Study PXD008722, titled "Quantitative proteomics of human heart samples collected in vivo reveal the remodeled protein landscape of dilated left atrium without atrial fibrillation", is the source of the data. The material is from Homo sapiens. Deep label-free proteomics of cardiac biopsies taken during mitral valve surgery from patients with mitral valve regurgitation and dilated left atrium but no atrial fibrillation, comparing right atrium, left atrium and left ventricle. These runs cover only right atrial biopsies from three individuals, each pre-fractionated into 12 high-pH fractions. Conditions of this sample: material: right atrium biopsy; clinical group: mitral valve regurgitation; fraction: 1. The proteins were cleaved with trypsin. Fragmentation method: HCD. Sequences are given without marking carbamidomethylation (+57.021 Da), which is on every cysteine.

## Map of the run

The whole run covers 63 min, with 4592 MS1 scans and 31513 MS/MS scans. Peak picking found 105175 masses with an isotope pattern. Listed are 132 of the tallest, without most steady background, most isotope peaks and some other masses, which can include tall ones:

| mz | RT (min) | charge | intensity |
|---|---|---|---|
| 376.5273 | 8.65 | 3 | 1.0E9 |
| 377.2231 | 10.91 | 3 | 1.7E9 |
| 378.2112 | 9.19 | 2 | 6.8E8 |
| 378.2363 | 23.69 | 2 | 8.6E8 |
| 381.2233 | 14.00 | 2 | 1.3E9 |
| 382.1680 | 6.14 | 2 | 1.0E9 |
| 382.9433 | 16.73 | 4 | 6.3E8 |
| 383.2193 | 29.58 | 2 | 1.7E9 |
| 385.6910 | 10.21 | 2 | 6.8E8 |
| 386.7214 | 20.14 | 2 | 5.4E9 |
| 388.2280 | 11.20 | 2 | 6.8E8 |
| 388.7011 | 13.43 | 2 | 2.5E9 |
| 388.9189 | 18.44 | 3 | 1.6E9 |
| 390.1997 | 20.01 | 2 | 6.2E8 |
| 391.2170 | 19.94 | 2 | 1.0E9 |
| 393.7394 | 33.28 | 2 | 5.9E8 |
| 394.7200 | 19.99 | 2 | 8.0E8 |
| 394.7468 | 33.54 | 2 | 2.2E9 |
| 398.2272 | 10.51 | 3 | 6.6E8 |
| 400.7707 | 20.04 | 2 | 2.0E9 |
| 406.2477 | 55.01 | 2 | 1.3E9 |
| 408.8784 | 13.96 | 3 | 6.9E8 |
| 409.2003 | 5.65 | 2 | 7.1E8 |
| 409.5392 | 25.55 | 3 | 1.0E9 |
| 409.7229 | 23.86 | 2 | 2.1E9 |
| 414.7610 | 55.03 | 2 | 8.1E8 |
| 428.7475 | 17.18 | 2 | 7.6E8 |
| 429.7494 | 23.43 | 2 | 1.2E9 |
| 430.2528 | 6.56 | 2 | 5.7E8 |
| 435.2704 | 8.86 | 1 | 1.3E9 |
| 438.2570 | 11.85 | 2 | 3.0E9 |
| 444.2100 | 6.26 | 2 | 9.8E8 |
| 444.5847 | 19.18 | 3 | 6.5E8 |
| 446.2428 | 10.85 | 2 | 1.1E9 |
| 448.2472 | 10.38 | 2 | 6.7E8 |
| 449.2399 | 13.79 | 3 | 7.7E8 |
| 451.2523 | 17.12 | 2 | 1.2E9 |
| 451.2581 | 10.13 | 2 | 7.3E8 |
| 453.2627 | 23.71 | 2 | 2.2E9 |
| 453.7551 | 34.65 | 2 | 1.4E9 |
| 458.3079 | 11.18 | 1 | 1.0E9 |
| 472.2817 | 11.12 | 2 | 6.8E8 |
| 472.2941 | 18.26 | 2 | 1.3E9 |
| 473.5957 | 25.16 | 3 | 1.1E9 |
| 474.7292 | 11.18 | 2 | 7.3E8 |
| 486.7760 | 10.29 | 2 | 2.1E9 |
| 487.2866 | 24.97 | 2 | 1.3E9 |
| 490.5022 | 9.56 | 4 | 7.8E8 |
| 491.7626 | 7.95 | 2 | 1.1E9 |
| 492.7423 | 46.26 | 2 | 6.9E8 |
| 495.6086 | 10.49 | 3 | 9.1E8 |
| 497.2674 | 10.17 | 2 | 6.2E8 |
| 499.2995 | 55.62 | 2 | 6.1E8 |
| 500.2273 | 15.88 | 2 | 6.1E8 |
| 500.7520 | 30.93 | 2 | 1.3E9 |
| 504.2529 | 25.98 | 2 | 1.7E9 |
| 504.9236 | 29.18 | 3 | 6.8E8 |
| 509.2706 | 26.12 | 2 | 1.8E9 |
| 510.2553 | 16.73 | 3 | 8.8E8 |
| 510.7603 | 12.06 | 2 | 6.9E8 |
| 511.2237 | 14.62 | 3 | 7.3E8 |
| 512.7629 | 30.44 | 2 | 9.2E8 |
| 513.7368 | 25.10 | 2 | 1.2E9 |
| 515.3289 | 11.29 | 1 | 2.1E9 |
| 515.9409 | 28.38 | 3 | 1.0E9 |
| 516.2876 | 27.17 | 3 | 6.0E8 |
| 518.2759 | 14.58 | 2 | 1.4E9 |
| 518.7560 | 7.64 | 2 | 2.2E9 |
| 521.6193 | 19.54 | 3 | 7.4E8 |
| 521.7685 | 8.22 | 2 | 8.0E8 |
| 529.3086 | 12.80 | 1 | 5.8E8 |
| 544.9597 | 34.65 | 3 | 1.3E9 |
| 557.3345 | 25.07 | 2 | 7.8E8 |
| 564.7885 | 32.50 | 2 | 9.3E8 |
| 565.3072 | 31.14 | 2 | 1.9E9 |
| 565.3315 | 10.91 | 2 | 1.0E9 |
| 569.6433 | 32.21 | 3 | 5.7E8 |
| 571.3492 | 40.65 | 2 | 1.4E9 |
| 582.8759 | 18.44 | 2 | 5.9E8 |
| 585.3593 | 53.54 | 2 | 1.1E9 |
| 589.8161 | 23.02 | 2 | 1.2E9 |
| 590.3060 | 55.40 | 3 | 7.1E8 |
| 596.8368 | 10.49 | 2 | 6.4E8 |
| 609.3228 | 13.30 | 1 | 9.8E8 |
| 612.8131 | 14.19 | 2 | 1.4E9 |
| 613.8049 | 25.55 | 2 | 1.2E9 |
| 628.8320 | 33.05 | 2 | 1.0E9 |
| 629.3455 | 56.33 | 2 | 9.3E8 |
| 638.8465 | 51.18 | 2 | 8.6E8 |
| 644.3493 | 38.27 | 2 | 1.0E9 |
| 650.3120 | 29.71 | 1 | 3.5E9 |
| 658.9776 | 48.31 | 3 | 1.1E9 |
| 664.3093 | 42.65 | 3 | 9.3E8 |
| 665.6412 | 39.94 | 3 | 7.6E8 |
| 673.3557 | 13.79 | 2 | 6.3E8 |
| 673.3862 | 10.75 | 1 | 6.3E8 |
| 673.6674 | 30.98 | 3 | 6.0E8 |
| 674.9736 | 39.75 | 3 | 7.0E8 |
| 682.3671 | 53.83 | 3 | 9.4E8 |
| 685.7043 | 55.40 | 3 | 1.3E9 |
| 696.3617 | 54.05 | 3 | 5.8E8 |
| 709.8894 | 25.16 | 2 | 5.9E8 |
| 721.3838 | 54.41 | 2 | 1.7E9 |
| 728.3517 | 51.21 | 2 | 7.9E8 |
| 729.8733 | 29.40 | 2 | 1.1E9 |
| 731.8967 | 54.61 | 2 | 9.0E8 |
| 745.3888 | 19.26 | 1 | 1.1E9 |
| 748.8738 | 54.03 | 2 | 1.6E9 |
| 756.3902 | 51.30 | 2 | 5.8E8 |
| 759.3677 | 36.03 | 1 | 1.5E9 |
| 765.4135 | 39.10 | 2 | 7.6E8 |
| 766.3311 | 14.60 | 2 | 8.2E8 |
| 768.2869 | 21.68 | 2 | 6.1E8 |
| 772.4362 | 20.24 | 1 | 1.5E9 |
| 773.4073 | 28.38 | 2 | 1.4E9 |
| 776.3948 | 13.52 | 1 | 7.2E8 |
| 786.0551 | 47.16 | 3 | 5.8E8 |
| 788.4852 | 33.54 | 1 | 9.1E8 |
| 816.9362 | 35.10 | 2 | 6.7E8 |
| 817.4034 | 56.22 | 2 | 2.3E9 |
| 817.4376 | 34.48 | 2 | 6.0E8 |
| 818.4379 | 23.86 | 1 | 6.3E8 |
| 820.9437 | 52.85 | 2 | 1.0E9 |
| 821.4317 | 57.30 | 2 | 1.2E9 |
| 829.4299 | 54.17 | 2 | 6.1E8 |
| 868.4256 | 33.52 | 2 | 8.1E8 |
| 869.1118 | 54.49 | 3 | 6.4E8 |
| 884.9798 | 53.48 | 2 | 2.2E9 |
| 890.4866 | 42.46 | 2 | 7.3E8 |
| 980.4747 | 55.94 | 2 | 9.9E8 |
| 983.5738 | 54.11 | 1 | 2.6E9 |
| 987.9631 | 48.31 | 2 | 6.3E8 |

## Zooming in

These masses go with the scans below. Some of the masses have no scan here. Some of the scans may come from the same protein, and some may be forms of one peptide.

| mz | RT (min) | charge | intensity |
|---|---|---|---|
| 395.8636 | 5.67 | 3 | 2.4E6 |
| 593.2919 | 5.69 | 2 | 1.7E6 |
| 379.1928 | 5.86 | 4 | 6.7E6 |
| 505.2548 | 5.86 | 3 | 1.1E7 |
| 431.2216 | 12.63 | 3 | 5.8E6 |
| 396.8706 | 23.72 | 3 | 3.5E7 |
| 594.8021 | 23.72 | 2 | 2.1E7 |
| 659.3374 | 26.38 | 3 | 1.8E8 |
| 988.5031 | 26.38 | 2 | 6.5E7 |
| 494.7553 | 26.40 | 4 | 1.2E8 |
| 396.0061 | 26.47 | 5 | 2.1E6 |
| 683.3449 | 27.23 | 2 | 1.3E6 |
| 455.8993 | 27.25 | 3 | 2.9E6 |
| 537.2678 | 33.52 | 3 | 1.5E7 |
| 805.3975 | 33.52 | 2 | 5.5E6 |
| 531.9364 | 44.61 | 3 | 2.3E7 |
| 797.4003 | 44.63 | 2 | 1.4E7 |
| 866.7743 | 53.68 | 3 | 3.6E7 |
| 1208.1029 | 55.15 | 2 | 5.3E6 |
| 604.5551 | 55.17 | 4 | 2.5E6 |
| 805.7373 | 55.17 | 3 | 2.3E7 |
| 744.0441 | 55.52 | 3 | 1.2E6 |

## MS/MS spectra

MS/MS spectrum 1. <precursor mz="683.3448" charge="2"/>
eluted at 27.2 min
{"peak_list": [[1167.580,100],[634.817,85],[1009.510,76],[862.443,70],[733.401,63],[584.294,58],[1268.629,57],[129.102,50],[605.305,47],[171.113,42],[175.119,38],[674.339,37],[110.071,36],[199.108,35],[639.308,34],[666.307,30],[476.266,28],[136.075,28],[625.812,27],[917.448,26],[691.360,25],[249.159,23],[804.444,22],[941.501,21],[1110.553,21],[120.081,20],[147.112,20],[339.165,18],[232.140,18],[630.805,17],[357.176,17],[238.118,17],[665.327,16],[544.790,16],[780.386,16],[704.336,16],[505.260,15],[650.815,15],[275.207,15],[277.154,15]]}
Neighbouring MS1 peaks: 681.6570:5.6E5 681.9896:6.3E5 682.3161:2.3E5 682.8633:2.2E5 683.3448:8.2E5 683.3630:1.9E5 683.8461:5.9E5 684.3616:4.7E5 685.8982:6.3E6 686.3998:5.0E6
Proposed peptide: PTGTFEKEMIGR
Match probability: 99%
Close rivals: -
Source protein: 2,4-dienoyl-CoA reductase [(3E)-enoyl-CoA-producing], mitochondrial (DECR1, Q16698)
Explained peaks: 120.081 imm(F), 171.113 a2, 175.119 y1, 199.108 b2, 232.140 y2, 238.118 b3-H2O, 339.165 b4-H2O, 357.176 b4, 476.266 y4, 505.260 y8^2, 584.294 y10^2, 605.305 y5, 625.812 y11-H2O^2, 634.817 y11^2, 674.339 parent-H2O^2, 733.401 y6, 862.443 y7, 1009.510 y8, 1110.553 y9, 1167.580 y10, 1268.629 y11

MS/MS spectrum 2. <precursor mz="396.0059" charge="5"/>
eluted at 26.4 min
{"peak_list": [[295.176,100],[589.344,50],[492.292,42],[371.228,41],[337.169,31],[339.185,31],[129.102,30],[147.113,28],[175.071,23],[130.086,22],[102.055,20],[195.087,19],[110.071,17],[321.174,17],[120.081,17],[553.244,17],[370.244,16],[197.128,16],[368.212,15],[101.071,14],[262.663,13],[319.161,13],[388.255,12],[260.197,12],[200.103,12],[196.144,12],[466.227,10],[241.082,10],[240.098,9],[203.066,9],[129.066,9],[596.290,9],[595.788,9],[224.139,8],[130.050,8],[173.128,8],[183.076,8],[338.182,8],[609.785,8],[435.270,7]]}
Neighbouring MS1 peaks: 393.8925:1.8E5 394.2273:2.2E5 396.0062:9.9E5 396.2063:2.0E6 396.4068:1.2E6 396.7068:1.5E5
Proposed peptide: AQKDEEKM(ox)EIQEIQLK
Match probability: 90%
Close rivals: -
Source protein: Tropomyosin alpha-1 chain (TPM1, P09493)
Explained peaks: 101.071 imm(Q), 102.055 imm(E), 129.102 y1-H2O, 130.086 y1-NH3, 147.113 y1, 183.076 b2-NH3, 200.103 b2, 260.197 y2, 370.244 y3-H2O, 371.228 y3-NH3, 388.255 y3, 553.244 b9^2, 609.785 b10^2

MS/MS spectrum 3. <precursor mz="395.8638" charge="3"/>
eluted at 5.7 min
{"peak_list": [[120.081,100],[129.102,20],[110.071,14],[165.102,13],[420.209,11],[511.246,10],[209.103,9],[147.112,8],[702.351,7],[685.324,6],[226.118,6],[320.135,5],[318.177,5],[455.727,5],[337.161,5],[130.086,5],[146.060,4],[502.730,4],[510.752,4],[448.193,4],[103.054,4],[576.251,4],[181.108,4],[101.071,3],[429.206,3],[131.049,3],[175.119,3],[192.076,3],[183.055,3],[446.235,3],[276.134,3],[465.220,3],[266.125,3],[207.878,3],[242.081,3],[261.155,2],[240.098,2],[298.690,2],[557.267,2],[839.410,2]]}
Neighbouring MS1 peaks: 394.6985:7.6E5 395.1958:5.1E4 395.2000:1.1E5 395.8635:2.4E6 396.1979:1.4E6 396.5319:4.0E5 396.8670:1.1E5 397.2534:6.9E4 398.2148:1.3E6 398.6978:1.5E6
Proposed peptide: FQAHQQQGNK
Match probability: 99%
Close rivals: -
Source protein: Guanine nucleotide-exchange factor SEC12 (PREB, Q9HCU5)
Explained peaks: 101.071 imm(Q), 110.071 imm(H), 120.081 imm(F), 129.102 y1-H2O, 130.086 y1-NH3, 147.112 y1, 181.108 internal AH-CO, 209.103 internal AH, 261.155 y2, 266.125 internal HQ, 276.134 b2, 318.177 y3, 337.161 internal QAH, 420.209 y7^2, 429.206 y4-NH3, 446.235 y4, 455.727 y8^2, 465.220 internal QAHQ, 511.246 y9-NH3^2, 557.267 y5-NH3, 685.324 y6-NH3, 702.351 y6, 839.410 y7

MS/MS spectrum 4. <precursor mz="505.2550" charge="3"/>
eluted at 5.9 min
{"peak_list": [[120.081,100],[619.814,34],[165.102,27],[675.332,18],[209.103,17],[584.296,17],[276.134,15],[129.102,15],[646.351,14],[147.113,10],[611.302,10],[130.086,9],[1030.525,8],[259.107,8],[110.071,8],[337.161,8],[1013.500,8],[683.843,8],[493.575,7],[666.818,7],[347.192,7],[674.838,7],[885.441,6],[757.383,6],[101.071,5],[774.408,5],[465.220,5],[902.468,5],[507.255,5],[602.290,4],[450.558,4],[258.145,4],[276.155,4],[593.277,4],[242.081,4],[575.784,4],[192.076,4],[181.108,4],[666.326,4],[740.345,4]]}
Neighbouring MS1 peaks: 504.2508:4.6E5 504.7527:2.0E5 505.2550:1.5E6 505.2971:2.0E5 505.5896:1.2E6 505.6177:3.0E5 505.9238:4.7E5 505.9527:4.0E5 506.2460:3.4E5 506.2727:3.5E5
Relative to scan 3, this peptide measures about 328.17 Da heavier. The peaks in common include scan 3's b2 and y1. Shifted by that mass: scan 3's y3 to 646.351 (y6 here), y4 to 774.408 (y7 here), y6 to 1030.525 (y9 here).
Proposed peptide: FQAHQQQGNKAEK
Match probability: 99%
Close rivals: -
Source protein: Guanine nucleotide-exchange factor SEC12 (PREB, Q9HCU5)
Explained peaks: 101.071 imm(Q), 110.071 imm(H), 120.081 imm(F), 129.102 y1-H2O, 130.086 y1-NH3, 147.113 y1, 181.108 internal AH-CO, 209.103 internal AH, 258.145 y2-H2O, 259.107 b2-NH3, 276.134 b2, 276.155 y2, 337.161 internal QAH, 347.192 y3, 465.220 internal QAHQ, 507.255 y9-NH3^2, 646.351 y6, 674.838 y12-H2O^2, 683.843 y12^2, 740.345 b6, 757.383 y7-NH3, 774.408 y7, 885.441 y8-NH3, 902.468 y8, 1013.500 y9-NH3, 1030.525 y9

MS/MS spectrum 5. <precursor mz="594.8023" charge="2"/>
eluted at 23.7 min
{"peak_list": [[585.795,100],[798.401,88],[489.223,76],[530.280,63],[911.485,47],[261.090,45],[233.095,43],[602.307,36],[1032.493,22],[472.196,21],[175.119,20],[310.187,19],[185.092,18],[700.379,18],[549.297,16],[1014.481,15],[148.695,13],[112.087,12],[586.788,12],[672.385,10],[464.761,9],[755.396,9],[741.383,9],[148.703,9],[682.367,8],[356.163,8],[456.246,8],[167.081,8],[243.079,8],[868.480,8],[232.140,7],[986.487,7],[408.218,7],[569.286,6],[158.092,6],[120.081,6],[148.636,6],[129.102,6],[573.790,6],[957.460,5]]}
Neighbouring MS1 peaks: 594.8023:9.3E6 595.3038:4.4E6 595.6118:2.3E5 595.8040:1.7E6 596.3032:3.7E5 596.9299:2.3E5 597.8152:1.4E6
Proposed peptide: EMIGRIPCGR
Match probability: 99%
Close rivals: -
Source protein: 2,4-dienoyl-CoA reductase [(3E)-enoyl-CoA-producing], mitochondrial (DECR1, Q16698)
Explained peaks: 112.087 imm(R-NH3), 158.092 y1-NH3, 175.119 y1, 232.140 y2, 233.095 a2, 243.079 b2-H2O, 261.090 b2, 356.163 b3-H2O, 408.218 y7^2, 456.246 y8-NH3^2, 464.761 y8^2, 472.196 y4-NH3, 489.223 y4, 530.280 y9^2, 569.286 b5-H2O, 585.795 parent-H2O^2, 602.307 y5, 672.385 a6, 682.367 b6-H2O, 700.379 b6, 741.383 y6-NH3, 798.401 y7-NH3, 911.485 y8-NH3, 957.460 b8, 986.487 a9, 1014.481 b9

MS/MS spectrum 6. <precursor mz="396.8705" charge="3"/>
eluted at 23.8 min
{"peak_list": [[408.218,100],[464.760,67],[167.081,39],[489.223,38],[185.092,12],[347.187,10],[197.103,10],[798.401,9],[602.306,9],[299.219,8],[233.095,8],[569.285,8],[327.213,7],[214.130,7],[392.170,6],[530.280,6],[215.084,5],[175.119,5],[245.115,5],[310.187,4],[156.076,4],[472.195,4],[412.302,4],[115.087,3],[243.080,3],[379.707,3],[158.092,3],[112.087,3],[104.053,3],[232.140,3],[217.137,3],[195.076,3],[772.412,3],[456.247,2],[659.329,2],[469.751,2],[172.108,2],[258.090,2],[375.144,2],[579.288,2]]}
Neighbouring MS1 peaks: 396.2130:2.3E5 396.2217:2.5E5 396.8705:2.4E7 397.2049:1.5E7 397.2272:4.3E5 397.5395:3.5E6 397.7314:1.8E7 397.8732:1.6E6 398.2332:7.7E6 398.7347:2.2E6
The same neutral mass as scan 5, in a different charge state and at about the same time. Shared peaks include scan 5's y1, y2, y4, y5, y7^2, y8^2 and y9^2.
Proposed peptide: EMIGRIPCGR
Match probability: 99%
Close rivals: -
Source protein: 2,4-dienoyl-CoA reductase [(3E)-enoyl-CoA-producing], mitochondrial (DECR1, Q16698)
Explained peaks: 104.053 imm(M), 112.087 imm(R-NH3), 158.092 y1-NH3, 175.119 y1, 214.130 y2-H2O, 232.140 y2, 233.095 a2, 243.080 b2-H2O, 245.115 y4^2, 258.090 internal PC, 327.213 internal IGR, 375.144 y3-NH3, 379.707 y6^2, 392.170 y3, 408.218 y7^2, 456.247 y8-NH3^2, 464.760 y8^2, 472.195 y4-NH3, 489.223 y4, 530.280 y9^2, 569.285 b5-H2O, 602.306 y5, 798.401 y7-NH3

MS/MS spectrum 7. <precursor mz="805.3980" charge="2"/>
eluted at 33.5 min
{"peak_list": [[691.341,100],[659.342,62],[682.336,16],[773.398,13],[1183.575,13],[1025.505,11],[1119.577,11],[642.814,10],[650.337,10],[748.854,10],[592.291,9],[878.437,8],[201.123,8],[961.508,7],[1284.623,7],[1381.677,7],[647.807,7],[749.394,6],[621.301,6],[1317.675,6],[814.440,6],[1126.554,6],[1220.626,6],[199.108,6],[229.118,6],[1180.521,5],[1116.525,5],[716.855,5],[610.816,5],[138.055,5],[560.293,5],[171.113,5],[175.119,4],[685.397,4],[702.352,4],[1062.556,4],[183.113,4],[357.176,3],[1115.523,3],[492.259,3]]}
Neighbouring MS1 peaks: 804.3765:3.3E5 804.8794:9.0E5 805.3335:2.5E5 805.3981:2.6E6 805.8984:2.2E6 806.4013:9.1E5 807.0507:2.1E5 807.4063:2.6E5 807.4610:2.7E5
Proposed peptide: LDPTGTFEKEM(ox)IGR
Match probability: 99%
Close rivals: -
Source protein: 2,4-dienoyl-CoA reductase [(3E)-enoyl-CoA-producing], mitochondrial (DECR1, Q16698)
Explained peaks: 171.113 internal IG, 175.119 y1, 199.108 internal PT, 201.123 a2, 229.118 b2, 357.176 internal PTGT, 492.259 y4, 560.293 y10-CH4SO^2, 592.291 y10^2, 610.816 y11-CH4SO^2, 621.301 y5, 642.814 y11^2, 659.342 y12-CH4SO^2, 682.336 y12-H2O^2, 685.397 y6-CH4SO, 691.341 y12^2, 716.855 y13-CH4SO^2, 748.854 y13^2, 749.394 y6, 773.398 parent-CH4SO^2, 814.440 y7-CH4SO, 878.437 y7, 961.508 y8-CH4SO, 1025.505 y8, 1062.556 y9-CH4SO, 1119.577 y10-CH4SO, 1126.554 y9, 1183.575 y10, 1220.626 y11-CH4SO, 1284.623 y11, 1317.675 y12-CH4SO, 1381.677 y12

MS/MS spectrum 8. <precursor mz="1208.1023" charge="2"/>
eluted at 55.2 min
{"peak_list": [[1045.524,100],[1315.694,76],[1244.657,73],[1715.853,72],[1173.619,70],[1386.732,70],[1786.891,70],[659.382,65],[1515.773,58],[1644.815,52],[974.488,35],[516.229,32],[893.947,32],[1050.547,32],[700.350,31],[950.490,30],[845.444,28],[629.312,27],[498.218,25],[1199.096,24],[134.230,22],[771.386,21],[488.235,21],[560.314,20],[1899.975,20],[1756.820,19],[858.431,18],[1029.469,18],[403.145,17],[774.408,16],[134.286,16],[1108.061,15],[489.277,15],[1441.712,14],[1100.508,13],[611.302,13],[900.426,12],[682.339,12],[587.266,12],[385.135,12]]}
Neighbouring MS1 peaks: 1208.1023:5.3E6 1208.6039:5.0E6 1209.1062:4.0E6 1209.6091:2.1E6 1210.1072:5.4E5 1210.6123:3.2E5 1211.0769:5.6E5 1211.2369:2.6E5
Proposed peptide: AEDSLLAAEEAAAKAEADVASLNR
Match probability: 99%
Close rivals: -
Source protein: a variant or close relative of Tropomyosin alpha-1 chain (TPM1, P09493)
Explained peaks: 385.135 b4-H2O, 403.145 b4, 488.235 a5, 489.277 y4, 498.218 b5-H2O, 516.229 b5, 560.314 y5, 611.302 b6-H2O, 629.312 b6, 659.382 y6, 682.339 b7-H2O, 700.350 b7, 771.386 b8, 774.408 y7, 845.444 y8, 858.431 y17^2, 893.947 y18^2, 900.426 b9, 950.490 y19^2, 974.488 y9, 1029.469 b10, 1045.524 y10, 1050.547 y21^2, 1100.508 b11, 1108.061 y22^2, 1173.619 y11, 1199.096 parent-H2O^2, 1244.657 y12, 1315.694 y13, 1386.732 y14, 1441.712 b15, 1515.773 y15, 1644.815 y16, 1715.853 y17, 1756.820 b18, 1786.891 y18, 1899.975 y19

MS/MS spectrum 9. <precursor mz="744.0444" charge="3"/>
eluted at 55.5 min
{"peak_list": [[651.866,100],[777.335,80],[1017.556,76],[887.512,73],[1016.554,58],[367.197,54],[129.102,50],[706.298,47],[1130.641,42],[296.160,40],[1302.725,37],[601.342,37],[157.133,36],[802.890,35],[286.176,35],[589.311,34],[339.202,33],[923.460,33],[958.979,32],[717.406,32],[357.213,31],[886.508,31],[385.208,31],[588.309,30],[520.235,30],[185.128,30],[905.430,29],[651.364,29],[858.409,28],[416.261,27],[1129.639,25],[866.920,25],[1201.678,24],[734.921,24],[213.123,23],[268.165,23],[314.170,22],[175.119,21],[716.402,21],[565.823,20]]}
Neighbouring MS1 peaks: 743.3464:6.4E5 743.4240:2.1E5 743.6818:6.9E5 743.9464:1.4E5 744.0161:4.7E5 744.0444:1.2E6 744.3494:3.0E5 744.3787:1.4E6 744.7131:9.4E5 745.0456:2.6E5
Proposed peptide: (fo)-LATALQKLEEAEKAADESER
Match probability: 85%
Close rivals: other 15%
Source protein: Tropomyosin alpha-1 chain (TPM1, P09493) (or a close relative)
Explained peaks: 175.119 y1, 185.128 a2, 213.123 b2, 286.176 a3, 296.160 b3-H2O, 314.170 b3, 357.213 a4, 367.197 b4-H2O, 385.208 b4, 520.235 y4, 706.298 y6, 777.335 y7, 802.890 y14^2, 858.409 y15-NH3^2, 866.920 y15^2, 905.430 y8, 923.460 y16^2, 958.979 y17^2

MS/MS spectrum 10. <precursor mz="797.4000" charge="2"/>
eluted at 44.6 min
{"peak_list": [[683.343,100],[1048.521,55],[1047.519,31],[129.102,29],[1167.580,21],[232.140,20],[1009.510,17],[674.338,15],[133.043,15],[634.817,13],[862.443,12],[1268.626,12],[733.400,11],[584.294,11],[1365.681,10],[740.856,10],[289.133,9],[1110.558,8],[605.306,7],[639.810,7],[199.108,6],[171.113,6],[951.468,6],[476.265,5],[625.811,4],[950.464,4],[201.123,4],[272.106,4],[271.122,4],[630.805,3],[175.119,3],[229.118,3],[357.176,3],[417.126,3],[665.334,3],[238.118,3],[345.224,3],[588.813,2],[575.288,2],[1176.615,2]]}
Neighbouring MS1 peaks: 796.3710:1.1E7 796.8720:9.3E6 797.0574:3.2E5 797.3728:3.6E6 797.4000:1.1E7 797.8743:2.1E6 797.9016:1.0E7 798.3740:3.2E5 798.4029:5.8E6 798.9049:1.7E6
Compared with scan 7, this peptide measures about 16.00 Da lighter. Shared peaks include scan 7's b2 and y1. Moved by the same mass: scan 7's y4 to 476.265, y5 to 605.306, y6 to 733.400, y7 to 862.443, y8 to 1009.510.
Proposed peptide: LDPTGTFEKEMIGR
Match probability: 99%
Close rivals: -
Source protein: 2,4-dienoyl-CoA reductase [(3E)-enoyl-CoA-producing], mitochondrial (DECR1, Q16698)
Explained peaks: 171.113 internal IG, 175.119 y1, 199.108 internal PT, 201.123 a2, 229.118 b2, 232.140 y2, 345.224 y3, 357.176 internal PTGT, 476.265 y4, 575.288 y10-H2O^2, 584.294 y10^2, 605.306 y5, 625.811 y11-H2O^2, 634.817 y11^2, 674.338 y12-H2O^2, 683.343 y12^2, 733.400 y6, 740.856 y13^2, 862.443 y7, 1009.510 y8, 1110.558 y9, 1167.580 y10, 1268.626 y11, 1365.681 y12

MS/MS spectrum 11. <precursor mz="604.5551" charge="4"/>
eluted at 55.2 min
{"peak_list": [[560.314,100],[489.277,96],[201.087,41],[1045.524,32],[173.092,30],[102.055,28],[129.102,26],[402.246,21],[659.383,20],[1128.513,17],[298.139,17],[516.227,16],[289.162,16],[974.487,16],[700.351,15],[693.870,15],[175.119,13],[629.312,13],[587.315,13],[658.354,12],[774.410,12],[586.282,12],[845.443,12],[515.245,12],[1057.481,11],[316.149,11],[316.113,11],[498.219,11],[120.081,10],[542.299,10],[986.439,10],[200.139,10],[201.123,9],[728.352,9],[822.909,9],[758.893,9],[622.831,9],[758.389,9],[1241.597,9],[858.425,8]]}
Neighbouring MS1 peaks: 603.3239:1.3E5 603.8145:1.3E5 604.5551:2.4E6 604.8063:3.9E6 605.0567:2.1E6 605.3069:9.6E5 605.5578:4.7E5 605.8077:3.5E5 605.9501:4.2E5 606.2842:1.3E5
Same neutral mass as scan 8, in a different charge state and at about the same time. Shared peaks include scan 8's y4, y5, y6, y7, y8, y9, y10 and y17^2.
Proposed peptide: AEDSLLAAEEAAAKAEADVASLNR
Match probability: 99%
Close rivals: -
Source protein: a variant or close relative of Tropomyosin alpha-1 chain (TPM1, P09493)
Explained peaks: 102.055 imm(E), 173.092 a2, 175.119 y1, 200.139 internal AK, 201.087 b2, 201.123 internal SL, 289.162 y2, 298.139 internal DSL-H2O, 316.113 b3, 316.149 internal DSL, 402.246 y3, 489.277 y4, 498.219 b5-H2O, 516.227 b5, 542.299 y5-H2O, 560.314 y5, 587.315 y11^2, 622.831 y12^2, 629.312 b6, 658.354 y13^2, 659.383 y6, 693.870 y14^2, 700.351 b7, 758.389 y15^2, 758.893 y15^2 13C, 774.410 y7, 822.909 y16^2, 845.443 y8, 858.425 y17^2, 974.487 y9, 1045.524 y10

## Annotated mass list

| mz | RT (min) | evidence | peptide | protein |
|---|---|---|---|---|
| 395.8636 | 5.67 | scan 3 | FQAHQQQGNK | PREB |
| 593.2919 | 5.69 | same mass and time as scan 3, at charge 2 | FQAHQQQGNK | PREB |
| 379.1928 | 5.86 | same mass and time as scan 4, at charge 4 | FQAHQQQGNKAEK | PREB |
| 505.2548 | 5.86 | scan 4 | FQAHQQQGNKAEK | PREB |
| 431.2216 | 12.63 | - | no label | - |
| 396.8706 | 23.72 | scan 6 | EMIGRIPCGR | DECR1 |
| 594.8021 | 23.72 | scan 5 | EMIGRIPCGR | DECR1 |
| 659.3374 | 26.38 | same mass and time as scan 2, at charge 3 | AQKDEEKM(ox)EIQEIQLK | TPM1 |
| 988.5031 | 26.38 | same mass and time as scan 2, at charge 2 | AQKDEEKM(ox)EIQEIQLK | TPM1 |
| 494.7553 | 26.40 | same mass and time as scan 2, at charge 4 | AQKDEEKM(ox)EIQEIQLK | TPM1 |
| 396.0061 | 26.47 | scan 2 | AQKDEEKM(ox)EIQEIQLK | TPM1 |
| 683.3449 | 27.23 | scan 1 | PTGTFEKEMIGR | DECR1 |
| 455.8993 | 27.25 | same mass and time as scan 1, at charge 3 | PTGTFEKEMIGR | DECR1 |
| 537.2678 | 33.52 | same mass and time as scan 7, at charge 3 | LDPTGTFEKEM(ox)IGR | DECR1 |
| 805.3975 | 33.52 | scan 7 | LDPTGTFEKEM(ox)IGR | DECR1 |
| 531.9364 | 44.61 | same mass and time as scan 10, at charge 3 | LDPTGTFEKEMIGR | DECR1 |
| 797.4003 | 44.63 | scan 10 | LDPTGTFEKEMIGR | DECR1 |
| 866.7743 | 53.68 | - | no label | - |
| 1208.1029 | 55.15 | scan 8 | AEDSLLAAEEAAAKAEADVASLNR | a variant or close relative of TPM1 |
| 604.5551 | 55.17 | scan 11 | AEDSLLAAEEAAAKAEADVASLNR | a variant or close relative of TPM1 |
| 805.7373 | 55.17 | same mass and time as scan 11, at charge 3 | AEDSLLAAEEAAAKAEADVASLNR | a variant or close relative of TPM1 |
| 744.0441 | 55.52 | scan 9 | (fo)-LATALQKLEEAEKAADESER | TPM1 (or a close relative) |

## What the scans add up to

- Scans 1, 5, 6, 7 and 10: 3 peptides of 2,4-dienoyl-CoA reductase [(3E)-enoyl-CoA-producing], mitochondrial (DECR1, Q16698). These scans cover residues 252-270 of its 335 residues.
- Scans 2, 8, 9 and 11: 3 peptides of Tropomyosin alpha-1 chain (TPM1, P09493) or of its close relatives.
- Scans 3 and 4: 2 peptides of Guanine nucleotide-exchange factor SEC12 (PREB, Q9HCU5). These scans cover residues 95-107 of its 417 residues.